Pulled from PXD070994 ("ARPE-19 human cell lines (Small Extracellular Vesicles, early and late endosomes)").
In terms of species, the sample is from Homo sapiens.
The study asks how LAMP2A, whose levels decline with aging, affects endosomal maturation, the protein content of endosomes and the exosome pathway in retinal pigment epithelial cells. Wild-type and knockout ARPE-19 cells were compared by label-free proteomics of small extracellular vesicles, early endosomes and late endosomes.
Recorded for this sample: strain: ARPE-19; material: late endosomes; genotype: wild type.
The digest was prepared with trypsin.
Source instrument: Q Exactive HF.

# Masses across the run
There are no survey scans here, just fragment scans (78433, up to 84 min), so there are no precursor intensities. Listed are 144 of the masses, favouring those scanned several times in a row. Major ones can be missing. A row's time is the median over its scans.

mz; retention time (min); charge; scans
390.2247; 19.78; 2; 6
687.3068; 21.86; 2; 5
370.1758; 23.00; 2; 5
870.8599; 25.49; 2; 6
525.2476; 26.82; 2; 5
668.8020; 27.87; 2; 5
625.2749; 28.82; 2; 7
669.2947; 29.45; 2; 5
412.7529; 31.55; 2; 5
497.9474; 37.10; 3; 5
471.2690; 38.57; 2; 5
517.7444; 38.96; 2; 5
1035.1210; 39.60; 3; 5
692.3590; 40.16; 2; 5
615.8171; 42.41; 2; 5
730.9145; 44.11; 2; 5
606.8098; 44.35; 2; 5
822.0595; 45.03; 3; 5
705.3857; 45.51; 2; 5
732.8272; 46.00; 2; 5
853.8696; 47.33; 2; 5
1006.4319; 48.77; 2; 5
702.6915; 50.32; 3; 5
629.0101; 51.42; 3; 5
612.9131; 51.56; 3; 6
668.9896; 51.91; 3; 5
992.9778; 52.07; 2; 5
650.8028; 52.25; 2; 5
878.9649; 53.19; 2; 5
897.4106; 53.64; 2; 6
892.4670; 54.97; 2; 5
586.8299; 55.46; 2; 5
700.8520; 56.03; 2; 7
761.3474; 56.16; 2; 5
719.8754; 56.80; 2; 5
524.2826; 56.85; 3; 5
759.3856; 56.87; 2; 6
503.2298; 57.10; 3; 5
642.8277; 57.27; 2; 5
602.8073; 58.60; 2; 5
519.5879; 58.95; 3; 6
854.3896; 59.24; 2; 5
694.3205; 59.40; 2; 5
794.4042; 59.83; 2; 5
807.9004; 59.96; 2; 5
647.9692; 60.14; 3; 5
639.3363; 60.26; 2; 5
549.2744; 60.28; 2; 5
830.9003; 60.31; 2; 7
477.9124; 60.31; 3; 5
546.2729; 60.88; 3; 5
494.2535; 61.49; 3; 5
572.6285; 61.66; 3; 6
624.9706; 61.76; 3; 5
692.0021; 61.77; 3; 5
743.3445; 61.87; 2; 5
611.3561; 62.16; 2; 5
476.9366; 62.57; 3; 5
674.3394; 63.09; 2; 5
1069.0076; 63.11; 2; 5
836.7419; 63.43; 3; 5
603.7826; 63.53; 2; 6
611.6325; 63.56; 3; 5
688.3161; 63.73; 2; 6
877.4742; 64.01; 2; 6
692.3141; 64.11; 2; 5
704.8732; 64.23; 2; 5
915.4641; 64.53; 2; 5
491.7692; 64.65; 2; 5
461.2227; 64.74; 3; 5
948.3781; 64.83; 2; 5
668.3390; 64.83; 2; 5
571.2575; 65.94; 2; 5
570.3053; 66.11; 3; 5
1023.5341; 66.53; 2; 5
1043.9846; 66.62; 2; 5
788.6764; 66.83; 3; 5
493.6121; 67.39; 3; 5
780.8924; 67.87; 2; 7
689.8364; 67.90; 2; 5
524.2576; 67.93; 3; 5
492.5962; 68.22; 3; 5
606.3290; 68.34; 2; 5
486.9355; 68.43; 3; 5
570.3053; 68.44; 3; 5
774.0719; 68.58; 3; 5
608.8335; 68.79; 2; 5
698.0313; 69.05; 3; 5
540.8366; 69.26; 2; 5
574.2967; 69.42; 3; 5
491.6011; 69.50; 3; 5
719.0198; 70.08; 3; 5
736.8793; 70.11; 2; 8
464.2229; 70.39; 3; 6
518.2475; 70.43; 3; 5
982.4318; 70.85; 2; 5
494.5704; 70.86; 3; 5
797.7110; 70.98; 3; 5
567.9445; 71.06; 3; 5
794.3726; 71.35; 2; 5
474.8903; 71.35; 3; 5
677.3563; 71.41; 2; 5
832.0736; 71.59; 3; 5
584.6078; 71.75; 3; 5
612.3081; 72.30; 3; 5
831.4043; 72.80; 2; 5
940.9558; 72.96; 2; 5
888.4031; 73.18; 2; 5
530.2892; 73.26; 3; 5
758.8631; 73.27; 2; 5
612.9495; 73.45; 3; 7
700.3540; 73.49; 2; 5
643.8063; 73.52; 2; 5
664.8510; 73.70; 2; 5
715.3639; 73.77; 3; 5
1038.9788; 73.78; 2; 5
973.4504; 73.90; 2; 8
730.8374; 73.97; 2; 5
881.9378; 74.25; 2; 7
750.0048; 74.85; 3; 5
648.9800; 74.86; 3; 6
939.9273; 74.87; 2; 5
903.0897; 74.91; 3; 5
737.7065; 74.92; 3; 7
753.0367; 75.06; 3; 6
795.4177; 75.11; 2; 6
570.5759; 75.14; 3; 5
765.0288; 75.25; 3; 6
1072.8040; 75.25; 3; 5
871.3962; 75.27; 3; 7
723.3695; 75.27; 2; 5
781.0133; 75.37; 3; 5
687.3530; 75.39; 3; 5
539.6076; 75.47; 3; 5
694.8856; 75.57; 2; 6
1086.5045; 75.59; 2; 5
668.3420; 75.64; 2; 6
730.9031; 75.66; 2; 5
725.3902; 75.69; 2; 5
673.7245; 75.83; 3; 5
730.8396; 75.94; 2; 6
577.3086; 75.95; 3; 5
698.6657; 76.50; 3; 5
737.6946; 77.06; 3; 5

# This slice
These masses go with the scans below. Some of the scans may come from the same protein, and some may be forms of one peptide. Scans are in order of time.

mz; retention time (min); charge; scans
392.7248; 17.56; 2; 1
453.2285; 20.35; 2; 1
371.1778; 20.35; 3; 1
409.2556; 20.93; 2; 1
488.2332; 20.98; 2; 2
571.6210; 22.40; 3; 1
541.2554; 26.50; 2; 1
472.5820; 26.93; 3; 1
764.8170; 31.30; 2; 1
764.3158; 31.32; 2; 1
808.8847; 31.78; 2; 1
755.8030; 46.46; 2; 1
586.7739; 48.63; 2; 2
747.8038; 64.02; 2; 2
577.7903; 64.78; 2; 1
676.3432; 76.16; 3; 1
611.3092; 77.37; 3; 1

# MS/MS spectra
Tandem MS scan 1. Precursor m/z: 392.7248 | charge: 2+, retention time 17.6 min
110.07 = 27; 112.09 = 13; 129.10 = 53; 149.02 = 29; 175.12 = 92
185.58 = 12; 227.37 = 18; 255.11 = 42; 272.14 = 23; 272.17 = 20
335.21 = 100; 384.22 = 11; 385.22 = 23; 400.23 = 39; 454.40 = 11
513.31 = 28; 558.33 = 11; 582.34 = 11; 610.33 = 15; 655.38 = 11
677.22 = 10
Peaks accounted for: 112.09 [Imm-R-NH3] | 175.12 [y(1)] | 255.11 [y(2)-NH3] | 272.14 [y(2)] | 385.22 [y(3)] | 400.23 [b(4)] | 513.31 [b(5)] | 582.34 [a(6)] | 610.33 [b(6)]
Best candidate: GSRVLD(-h2o)R
Assignment confidence: 90%

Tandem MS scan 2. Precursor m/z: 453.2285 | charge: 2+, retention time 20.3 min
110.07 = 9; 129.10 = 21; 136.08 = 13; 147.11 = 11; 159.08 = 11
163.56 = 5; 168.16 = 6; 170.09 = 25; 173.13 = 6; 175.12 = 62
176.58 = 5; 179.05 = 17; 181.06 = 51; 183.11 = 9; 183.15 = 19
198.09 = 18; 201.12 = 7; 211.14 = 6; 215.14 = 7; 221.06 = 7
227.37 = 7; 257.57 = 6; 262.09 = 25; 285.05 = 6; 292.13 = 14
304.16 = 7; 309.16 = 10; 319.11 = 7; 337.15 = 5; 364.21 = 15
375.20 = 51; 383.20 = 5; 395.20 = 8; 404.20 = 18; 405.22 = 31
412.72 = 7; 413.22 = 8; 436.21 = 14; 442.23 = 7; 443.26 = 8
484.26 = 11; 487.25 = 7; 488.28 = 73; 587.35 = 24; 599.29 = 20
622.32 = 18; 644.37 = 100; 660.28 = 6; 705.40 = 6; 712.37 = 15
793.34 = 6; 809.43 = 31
Peaks accounted for: 175.12 [y(1)] | 198.09 [b(2)-CH4SO] | 262.09 [b(2)] | 304.16 [y(2)] | 319.11 [b(3)] | 375.20 [y(3)] | 488.28 [y(4)] | 587.35 [y(5)] | 644.37 [y(6)]
Best candidate: NM(ox)GVIAER
Assignment confidence: 99%

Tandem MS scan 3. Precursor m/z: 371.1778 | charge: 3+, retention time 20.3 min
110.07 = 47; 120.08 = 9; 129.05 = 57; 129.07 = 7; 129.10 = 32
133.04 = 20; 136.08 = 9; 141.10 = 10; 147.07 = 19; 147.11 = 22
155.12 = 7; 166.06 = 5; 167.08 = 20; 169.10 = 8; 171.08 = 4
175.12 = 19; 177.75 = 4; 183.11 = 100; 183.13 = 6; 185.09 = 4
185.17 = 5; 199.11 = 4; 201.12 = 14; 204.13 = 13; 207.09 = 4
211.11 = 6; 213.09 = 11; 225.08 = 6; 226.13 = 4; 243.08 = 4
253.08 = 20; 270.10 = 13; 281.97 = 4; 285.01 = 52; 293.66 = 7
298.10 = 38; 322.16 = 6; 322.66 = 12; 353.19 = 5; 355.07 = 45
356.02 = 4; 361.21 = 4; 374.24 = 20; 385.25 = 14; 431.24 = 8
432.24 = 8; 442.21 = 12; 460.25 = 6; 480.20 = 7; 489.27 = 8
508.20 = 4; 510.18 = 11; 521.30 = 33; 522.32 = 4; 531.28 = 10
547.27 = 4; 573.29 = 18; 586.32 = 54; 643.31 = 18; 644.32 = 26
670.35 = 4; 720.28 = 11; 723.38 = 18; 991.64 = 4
Peaks accounted for: 110.07 [Imm-H] | 129.10 [y(1)-H2O] | 133.04 [Imm-C(cam)] | 147.11 [y(1)] | 201.12 [a(2)] | 204.13 [y(2)] | 211.11 [b(2)-H2O] | 293.66 [y(6)^2] | 353.19 [y(7)-H2O^2] | 374.24 [y(4)] | 442.21 [y(8)^2] | 489.27 [y(5)] | 508.20 [b(4)-H2O] | 586.32 [y(6)] | 720.28 [b(6)-H2O] | 723.38 [y(7)]
Best candidate: EVC(cam)HPDIGGK
Assignment confidence: 99%

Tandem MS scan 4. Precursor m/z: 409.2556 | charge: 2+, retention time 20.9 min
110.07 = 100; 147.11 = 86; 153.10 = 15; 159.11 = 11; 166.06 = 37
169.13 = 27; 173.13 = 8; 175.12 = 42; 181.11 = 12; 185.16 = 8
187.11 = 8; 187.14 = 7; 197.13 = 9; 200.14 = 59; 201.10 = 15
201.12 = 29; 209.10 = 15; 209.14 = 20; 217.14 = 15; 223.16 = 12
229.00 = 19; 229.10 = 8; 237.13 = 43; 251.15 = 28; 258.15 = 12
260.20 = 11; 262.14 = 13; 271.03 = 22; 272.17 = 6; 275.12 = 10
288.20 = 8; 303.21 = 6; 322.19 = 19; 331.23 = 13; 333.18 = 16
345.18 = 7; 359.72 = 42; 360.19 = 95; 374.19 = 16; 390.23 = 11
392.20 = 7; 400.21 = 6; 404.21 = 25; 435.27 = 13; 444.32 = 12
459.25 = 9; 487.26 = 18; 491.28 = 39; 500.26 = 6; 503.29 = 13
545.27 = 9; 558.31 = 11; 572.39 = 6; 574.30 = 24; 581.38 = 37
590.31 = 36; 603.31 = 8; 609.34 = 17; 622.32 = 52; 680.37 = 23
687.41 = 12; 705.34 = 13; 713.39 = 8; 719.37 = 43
Peaks accounted for: 110.07 [Imm-H] | 147.11 [y(1)] | 209.14 [a(2)] | 237.13 [b(2)] | 260.20 [y(2)] | 322.19 [int(HLA)] | 331.23 [y(3)] | 359.72 [y(6)^2] | 374.19 [b(3)] | 435.27 [int(HLAL)] | 444.32 [y(4)] | 459.25 [int(HHLA)] | 558.31 [b(5)] | 581.38 [y(5)]
Best candidate: VHHLALK
Assignment confidence: 99%

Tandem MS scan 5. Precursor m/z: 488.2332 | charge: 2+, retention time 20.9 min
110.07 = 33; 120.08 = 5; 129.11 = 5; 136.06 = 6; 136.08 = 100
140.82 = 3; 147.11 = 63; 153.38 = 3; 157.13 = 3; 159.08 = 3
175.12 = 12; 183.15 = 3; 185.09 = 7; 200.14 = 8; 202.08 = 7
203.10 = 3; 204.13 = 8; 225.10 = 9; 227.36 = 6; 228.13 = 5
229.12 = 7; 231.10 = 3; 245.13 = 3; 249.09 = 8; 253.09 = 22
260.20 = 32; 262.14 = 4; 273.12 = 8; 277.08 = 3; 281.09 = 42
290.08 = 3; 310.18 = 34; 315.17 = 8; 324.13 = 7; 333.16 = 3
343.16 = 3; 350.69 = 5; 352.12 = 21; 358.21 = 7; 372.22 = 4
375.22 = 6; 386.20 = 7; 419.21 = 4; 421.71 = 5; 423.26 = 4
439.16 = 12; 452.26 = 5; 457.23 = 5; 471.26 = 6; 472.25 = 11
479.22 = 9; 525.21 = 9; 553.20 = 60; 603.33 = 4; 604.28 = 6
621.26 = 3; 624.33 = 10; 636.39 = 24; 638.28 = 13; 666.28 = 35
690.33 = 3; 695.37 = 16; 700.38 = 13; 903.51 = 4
Peaks accounted for: no ion series assigned
Best candidate: none found

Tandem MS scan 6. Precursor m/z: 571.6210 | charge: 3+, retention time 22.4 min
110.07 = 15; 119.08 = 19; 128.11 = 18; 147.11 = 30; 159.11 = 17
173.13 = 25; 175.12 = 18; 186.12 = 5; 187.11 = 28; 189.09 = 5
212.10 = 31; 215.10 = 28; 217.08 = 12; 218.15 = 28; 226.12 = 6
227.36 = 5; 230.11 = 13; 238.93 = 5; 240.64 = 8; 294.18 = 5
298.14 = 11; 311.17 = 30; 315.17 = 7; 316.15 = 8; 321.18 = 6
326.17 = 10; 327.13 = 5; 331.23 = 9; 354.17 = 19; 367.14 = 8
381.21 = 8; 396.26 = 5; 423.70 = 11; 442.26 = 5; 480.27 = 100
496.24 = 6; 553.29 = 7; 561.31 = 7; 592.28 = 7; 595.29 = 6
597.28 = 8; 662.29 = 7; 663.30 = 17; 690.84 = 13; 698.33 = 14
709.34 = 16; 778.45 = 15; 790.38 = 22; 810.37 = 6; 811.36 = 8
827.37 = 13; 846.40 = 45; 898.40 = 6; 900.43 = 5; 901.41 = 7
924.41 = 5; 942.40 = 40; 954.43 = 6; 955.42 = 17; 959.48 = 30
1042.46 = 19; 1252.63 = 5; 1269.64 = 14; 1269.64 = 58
Peaks accounted for: 110.07 [Imm-H] | 175.12 [y(1)] | 187.11 [a(2)] | 189.09 [int(DT-CO)] | 212.10 [int(PN)] | 215.10 [b(2)] | 217.08 [int(DT)] | 226.12 [int(QP)] | 230.11 [int(TQ)] | 240.64 [y(4)^2] | 298.14 [b(3)-H2O] | 311.17 [int(PNV)] | 316.15 [b(3)] | 327.13 [int(NDP)] | 367.14 [int(HND)] | 423.70 [y(7)^2] | 480.27 [y(4)] | 561.31 [int(PNVLH)] | 595.29 [y(5)] | 690.84 [y(12)-NH3^2] | 709.34 [y(6)] | 846.40 [y(7)] | 959.48 [y(8)] | 1269.64 [y(11)]
Best candidate: VDTQPNVLHNDPHAR
Assignment confidence: 99%

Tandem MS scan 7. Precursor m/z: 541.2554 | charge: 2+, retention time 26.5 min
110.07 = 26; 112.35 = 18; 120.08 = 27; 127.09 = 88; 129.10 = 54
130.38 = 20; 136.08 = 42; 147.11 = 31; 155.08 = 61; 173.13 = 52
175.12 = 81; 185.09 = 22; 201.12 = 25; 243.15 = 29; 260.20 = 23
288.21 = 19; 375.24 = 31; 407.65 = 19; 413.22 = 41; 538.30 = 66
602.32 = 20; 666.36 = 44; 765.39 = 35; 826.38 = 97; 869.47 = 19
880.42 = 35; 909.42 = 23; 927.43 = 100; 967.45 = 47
Peaks accounted for: 127.09 [a(2)] | 136.08 [Imm-Y] | 155.08 [b(2)] | 173.13 [int(SL-CO)] | 175.12 [y(1)] | 201.12 [int(SL)] | 288.21 [y(2)] | 375.24 [y(3)] | 538.30 [y(4)] | 666.36 [y(5)] | 826.38 [y(6)] | 909.42 [y(7)-H2O] | 927.43 [y(7)]
Best candidate: GPTC(cam)QYSLR
Assignment confidence: 90%

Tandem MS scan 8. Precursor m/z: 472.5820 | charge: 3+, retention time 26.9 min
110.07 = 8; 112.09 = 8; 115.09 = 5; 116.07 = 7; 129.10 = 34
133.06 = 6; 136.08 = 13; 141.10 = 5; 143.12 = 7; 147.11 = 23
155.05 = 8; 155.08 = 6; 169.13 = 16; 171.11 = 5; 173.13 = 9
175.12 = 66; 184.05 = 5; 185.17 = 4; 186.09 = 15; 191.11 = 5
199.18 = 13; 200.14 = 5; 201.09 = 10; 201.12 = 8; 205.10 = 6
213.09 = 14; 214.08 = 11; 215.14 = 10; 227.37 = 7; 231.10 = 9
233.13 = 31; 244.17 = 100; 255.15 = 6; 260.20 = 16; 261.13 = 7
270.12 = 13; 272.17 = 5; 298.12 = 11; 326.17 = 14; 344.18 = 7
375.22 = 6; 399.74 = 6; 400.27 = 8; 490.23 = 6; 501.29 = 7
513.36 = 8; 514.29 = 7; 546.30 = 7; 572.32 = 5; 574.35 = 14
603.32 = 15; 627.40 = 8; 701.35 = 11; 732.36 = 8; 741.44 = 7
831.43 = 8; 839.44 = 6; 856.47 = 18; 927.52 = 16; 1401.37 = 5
Peaks accounted for: 112.09 [Imm-R-NH3] | 129.10 [y(1)-H2O] | 147.11 [y(1)] | 233.13 [a(2)] | 244.17 [y(2)] | 261.13 [b(2)] | 326.17 [b(3)-CH4SO] | 400.27 [y(3)] | 513.36 [y(4)] | 627.40 [y(5)] | 741.44 [y(6)] | 839.44 [y(7)-NH3] | 856.47 [y(7)]
Best candidate: M(ox)IEAVDNNLRPK
Assignment confidence: 99%

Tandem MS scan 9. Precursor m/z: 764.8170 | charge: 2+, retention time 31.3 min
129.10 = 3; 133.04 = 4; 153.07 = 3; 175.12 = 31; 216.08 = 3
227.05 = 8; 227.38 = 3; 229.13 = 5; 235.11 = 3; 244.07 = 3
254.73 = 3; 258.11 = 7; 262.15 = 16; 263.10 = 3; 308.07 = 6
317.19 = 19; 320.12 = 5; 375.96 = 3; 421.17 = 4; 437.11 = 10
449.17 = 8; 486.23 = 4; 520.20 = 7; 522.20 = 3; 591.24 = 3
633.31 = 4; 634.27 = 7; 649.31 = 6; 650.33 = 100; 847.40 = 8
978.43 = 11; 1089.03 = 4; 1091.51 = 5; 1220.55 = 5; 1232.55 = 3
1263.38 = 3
Peaks accounted for: 133.04 [a(1)] | 175.12 [y(1)] | 244.07 [b(2)-CH4SO] | 258.11 [int(EAG)] | 262.15 [y(2)] | 308.07 [b(2)] | 437.11 [b(3)] | 634.27 [y(6)] | 847.40 [y(8)] | 978.43 [y(9)] | 1091.51 [y(10)] | 1220.55 [y(11)]
Best candidate: C(cam)M(ox)EIMNVEAGDSR picked at isotope +1
Assignment confidence: 99%

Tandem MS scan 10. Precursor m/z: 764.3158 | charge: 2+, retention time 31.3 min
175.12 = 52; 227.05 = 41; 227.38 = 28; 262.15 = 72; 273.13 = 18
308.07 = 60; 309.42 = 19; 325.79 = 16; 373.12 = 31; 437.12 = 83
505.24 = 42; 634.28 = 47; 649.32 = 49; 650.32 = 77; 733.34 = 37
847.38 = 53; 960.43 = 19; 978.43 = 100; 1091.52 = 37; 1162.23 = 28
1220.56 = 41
Peaks accounted for: 175.12 [y(1)] | 262.15 [y(2)] | 308.07 [b(2)] | 373.12 [b(3)-CH4SO] | 437.12 [b(3)] | 505.24 [y(5)] | 634.28 [y(6)] | 733.34 [y(7)] | 847.38 [y(8)] | 960.43 [y(9)-H2O] | 978.43 [y(9)] | 1091.52 [y(10)] | 1220.56 [y(11)]
Best candidate: C(cam)M(ox)EIMNVEAGDSR
Assignment confidence: 99%

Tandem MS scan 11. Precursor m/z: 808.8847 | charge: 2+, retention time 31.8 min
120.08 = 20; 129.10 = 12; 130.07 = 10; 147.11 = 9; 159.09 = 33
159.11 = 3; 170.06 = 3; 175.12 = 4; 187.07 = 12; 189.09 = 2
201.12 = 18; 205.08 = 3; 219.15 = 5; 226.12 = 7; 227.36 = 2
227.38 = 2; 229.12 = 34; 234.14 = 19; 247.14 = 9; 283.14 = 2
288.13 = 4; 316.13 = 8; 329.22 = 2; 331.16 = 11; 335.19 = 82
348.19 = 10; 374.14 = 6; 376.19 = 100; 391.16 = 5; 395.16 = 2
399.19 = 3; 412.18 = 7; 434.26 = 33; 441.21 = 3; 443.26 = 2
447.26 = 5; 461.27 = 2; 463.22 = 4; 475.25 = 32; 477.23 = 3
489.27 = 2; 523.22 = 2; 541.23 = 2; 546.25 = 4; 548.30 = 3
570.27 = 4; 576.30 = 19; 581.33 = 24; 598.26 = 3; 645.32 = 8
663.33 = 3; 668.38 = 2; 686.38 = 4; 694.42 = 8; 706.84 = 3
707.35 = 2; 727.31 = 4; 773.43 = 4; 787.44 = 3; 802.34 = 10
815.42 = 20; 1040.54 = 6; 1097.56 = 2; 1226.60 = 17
Peaks accounted for: 159.09 [Imm-W] | 187.07 [y(2)-H2O] | 205.08 [y(2)] | 329.22 [b(3)] | 391.16 [y(3)] | 443.26 [b(4)] | 668.38 [b(7)-H2O] | 686.38 [b(7)] | 706.84 [b(13)^2] | 787.44 [a(8)] | 802.34 [y(7)] | 815.42 [b(8)] | 1040.54 [b(10)] | 1097.56 [b(11)] | 1226.60 [b(12)]
Best candidate: KVTNGSVEPQGEWEG
Assignment confidence: 99%

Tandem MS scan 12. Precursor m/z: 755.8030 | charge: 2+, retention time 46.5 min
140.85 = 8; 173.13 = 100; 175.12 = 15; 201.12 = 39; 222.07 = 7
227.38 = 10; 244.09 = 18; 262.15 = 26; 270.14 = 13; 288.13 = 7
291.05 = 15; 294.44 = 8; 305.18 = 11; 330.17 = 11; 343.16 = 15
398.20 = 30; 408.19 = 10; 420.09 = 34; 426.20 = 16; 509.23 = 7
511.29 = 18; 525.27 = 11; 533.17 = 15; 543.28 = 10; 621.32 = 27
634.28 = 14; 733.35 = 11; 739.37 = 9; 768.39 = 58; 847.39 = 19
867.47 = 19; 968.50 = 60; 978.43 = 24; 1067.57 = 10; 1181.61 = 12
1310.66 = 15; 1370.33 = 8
Relative to scan 10, this peptide measures about 17.03 Da lighter. The peaks in common include scan 10's y(1), y(2), y(6), y(7), y(8) and y(9). Moved by the same mass: that scan's b(2) to 291.05, b(3) to 420.09.
Peaks accounted for: 175.12 [y(1)] | 244.09 [int(AGD)] | 262.15 [y(2)] | 291.05 [b(2)] | 343.16 [int(NVE)] | 420.09 [b(3)] | 533.17 [b(4)] | 634.28 [y(6)] | 733.35 [y(7)] | 847.39 [y(8)] | 978.43 [y(9)]
Best candidate: C(pyrocam)M(ox)EIMNVEAGDSR
Assignment confidence: 90%

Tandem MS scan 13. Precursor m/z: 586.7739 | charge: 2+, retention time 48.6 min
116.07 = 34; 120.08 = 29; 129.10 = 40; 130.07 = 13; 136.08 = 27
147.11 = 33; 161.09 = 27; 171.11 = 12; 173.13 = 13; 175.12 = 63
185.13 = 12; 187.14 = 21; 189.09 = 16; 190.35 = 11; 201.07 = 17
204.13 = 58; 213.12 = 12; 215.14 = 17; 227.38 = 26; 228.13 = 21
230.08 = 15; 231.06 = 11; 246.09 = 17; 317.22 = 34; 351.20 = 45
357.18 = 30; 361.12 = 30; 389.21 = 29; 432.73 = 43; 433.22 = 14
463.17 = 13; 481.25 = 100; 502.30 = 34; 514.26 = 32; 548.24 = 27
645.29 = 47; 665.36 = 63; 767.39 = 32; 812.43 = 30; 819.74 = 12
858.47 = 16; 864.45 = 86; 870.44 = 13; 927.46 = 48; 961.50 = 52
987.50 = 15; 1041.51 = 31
Peaks accounted for: 120.08 [Imm-F] | 136.08 [Imm-Y] | 175.12 [y(1)] | 246.09 [b(2)] | 361.12 [b(3)] | 389.21 [y(3)] | 502.30 [y(4)] | 665.36 [y(5)] | 812.43 [y(6)] | 927.46 [y(7)] | 1041.51 [y(8)]
Best candidate: MNDFYIVDR
Assignment confidence: 99%

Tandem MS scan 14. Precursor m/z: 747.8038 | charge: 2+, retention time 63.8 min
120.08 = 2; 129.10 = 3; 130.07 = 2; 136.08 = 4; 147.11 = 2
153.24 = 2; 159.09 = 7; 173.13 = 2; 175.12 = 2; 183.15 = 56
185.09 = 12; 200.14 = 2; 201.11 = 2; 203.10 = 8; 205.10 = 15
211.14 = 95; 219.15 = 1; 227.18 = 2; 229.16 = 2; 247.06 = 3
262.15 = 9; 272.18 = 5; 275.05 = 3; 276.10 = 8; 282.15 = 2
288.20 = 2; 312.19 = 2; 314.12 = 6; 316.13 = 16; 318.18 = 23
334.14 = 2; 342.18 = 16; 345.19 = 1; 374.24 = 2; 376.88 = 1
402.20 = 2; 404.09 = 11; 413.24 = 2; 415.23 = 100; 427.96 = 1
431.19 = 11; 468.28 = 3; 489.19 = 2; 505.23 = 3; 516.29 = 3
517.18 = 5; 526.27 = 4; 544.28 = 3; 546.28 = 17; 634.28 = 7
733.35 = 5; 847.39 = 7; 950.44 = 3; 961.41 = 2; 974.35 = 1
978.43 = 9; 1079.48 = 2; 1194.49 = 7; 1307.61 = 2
Peaks accounted for: 175.12 [y(1)] | 247.06 [a(2)] | 262.15 [y(2)] | 275.05 [b(2)] | 404.09 [b(3)] | 489.19 [a(4)] | 505.23 [y(5)] | 517.18 [b(4)] | 634.28 [y(6)] | 733.35 [y(7)] | 847.39 [y(8)] | 961.41 [y(9)-NH3] | 978.43 [y(9)]
Best candidate: C(pyrocam)MEIMNVEAGDSR
Assignment confidence: 40%
Other candidates: something unlisted (prob. 60%)

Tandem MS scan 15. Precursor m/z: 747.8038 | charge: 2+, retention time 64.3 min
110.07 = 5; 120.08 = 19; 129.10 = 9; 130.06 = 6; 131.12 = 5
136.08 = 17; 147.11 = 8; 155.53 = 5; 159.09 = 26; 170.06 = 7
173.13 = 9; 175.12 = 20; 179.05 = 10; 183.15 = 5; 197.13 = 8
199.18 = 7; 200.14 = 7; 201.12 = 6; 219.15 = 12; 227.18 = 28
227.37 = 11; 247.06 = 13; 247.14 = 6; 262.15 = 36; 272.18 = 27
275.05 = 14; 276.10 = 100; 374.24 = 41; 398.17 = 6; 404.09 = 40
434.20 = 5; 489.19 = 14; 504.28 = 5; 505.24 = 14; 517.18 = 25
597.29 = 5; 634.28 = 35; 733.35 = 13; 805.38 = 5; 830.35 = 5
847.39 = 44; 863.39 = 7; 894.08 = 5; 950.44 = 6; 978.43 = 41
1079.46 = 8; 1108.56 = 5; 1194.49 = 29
Against scan 12, the neutral mass is about 16.00 Da lighter. Shared peaks include scan 12's y(1), y(2), y(6), y(7), y(8) and y(9). Moved by the same mass: scan 12's b(2) to 275.05, b(3) to 404.09, b(4) to 517.18.
Peaks accounted for: 175.12 [y(1)] | 247.06 [a(2)] | 262.15 [y(2)] | 275.05 [b(2)] | 404.09 [b(3)] | 434.20 [y(4)] | 489.19 [a(4)] | 505.24 [y(5)] | 517.18 [b(4)] | 634.28 [y(6)] | 733.35 [y(7)] | 847.39 [y(8)] | 978.43 [y(9)]
Best candidate: C(pyrocam)MEIMNVEAGDSR
Assignment confidence: 75%
Other candidates: something unlisted (prob. 25%)

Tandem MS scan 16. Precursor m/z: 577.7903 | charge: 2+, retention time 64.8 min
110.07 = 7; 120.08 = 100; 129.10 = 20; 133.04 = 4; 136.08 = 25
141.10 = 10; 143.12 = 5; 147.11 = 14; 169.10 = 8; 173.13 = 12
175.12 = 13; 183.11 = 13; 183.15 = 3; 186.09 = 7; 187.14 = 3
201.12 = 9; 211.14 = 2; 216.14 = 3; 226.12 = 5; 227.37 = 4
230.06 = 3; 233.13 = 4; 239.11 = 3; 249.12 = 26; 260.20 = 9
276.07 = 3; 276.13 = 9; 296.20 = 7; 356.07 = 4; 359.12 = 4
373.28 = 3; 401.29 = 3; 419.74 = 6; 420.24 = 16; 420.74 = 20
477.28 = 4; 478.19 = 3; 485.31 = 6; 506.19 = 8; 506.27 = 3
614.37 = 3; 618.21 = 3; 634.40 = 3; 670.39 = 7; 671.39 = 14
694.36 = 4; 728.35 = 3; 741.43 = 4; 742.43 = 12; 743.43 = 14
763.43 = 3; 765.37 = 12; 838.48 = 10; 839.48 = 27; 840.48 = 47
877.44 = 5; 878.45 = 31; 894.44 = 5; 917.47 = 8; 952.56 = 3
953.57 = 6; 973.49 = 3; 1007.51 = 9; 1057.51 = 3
Peaks accounted for: 120.08 [Imm-F] | 129.10 [y(1)-H2O] | 147.11 [y(1)] | 249.12 [a(2)] | 260.20 [y(2)] | 359.12 [int(DEN)] | 373.28 [y(3)] | 506.19 [int(DENF)] | 618.21 [b(5)-NH3] | 634.40 [y(5)] | 763.43 [y(6)] | 878.45 [y(7)] | 1007.51 [y(8)]
Best candidate: FEDENFILK
Assignment confidence: 99%
Likely co-fragmented peptide: VTLPAGPDILR (2+, m/z 576.34): 175.12 [y(1)] | 201.12 [b(2)] | 401.29 [y(3)] | 670.39 [y(6)] | 741.43 [y(7)] | 838.48 [y(8)]

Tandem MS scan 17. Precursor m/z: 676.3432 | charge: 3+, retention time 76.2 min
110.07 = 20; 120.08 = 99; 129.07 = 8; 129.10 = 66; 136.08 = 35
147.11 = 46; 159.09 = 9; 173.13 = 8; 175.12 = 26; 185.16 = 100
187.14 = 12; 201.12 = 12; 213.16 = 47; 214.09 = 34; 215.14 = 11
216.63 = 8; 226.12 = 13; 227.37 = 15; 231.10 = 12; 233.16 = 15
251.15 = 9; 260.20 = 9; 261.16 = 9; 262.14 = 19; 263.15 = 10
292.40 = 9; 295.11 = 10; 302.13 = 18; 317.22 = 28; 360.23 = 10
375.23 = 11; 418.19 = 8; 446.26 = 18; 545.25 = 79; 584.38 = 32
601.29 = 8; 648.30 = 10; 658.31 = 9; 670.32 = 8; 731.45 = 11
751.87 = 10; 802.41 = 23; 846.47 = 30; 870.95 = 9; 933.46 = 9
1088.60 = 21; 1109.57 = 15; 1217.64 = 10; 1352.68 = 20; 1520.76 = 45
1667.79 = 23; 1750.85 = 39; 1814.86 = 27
Peaks accounted for: 120.08 [Imm-F] | 129.10 [y(1)-H2O] | 147.11 [y(1)] | 185.16 [a(2)] | 213.16 [b(2)] | 233.16 [int(LF-CO)] | 260.20 [y(2)] | 261.16 [int(LF)] | 295.11 [int(FM(ox))] | 317.22 [y(3)] | 360.23 [b(3)] | 584.38 [y(6)] | 731.45 [y(7)] | 751.87 [y(14)-H2O^2] | 846.47 [y(8)] | 1088.60 [y(10)] | 1217.64 [y(11)] | 1520.76 [y(14)] | 1667.79 [y(15)] | 1814.86 [y(16)]
Best candidate: VLFM(ox)SSEENKDFPAVGLK
Assignment confidence: 99%

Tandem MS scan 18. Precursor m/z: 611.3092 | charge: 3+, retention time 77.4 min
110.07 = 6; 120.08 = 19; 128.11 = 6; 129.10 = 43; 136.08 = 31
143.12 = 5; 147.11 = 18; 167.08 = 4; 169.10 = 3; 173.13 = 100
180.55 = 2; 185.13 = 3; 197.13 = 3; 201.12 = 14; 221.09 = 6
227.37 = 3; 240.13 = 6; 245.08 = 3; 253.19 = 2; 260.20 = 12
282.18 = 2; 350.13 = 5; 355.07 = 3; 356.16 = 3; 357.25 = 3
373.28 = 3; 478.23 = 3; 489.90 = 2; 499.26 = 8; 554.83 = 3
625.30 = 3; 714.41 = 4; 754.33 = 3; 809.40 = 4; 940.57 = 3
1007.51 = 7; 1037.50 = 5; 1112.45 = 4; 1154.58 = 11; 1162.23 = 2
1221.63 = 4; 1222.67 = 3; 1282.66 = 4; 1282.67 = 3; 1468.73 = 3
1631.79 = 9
Compared with scan 16, the neutral mass is about 677.34 Da heavier. The peaks in common include scan 16's y(1), y(2), y(3) and y(8).
Peaks accounted for: 120.08 [Imm-F] | 129.10 [y(1)-H2O] | 136.08 [Imm-Y] | 147.11 [y(1)] | 173.13 [a(2)] | 201.12 [b(2)] | 221.09 [int(YG)] | 245.08 [int(ED)] | 260.20 [y(2)] | 350.13 [int(YGE)] | 373.28 [y(3)] | 478.23 [int(YGEK)] | 1007.51 [y(8)] | 1154.58 [y(9)] | 1282.66 [y(10)] | 1468.73 [y(12)] | 1631.79 [y(13)]
Best candidate: SIYGEKFEDENFILK
Assignment confidence: 99%

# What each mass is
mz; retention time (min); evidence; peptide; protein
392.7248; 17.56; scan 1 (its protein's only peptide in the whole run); GSRVLD(-h2o)R; C11orf68 (rests on one peptide)
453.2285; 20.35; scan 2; NM(ox)GVIAER; ANO6
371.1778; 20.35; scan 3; EVC(cam)HPDIGGK; ANO6
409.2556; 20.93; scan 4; VHHLALK; GPR107
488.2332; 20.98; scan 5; unlabelled; -
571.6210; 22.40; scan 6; VDTQPNVLHNDPHAR; C1GALT1
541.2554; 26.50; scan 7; GPTC(cam)QYSLR; a variant or close relative of ADAM15
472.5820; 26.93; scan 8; M(ox)IEAVDNNLRPK; ANO6
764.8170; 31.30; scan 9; C(cam)M(ox)EIMNVEAGDSR picked at isotope +1; C1GALT1
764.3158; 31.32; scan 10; C(cam)M(ox)EIMNVEAGDSR; C1GALT1
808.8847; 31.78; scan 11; KVTNGSVEPQGEWEG; GPR107
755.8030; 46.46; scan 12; C(pyrocam)M(ox)EIMNVEAGDSR; C1GALT1
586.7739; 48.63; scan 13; MNDFYIVDR; ANO6
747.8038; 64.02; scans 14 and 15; C(pyrocam)MEIMNVEAGDSR (uncertain); C1GALT1, if the peptide is right
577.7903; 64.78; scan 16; FEDENFILK; PPIA
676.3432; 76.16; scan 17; VLFM(ox)SSEENKDFPAVGLK; C1GALT1
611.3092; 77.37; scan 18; SIYGEKFEDENFILK; PPIA

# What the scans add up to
- Scans 2, 3, 8 and 13: 4 peptides of Anoctamin-6 (ANO6, Q4KMQ2). These scans cover residues 191-199, 335-344 and 889-908 of its 910 residues.
- Scans 4 and 11: 2 peptides of Protein GPR107 (GPR107, Q5VW38). These scans cover residues 41-47 and 584-598 of its 600 residues.
- Scans 6, 9, 10, 12 and 17: 3 peptides of Glycoprotein-N-acetylgalactosamine 3-beta-galactosyltransferase 1 (C1GALT1, Q9NS00). These scans cover residues 35-49, 118-135 and 246-258 of its 363 residues. Scans 14 and 15 may belong here too.
- Scans 16 and 18: 2 peptides of Peptidyl-prolyl cis-trans isomerase A (PPIA, P62937). These scans cover residues 77-91 of its 165 residues.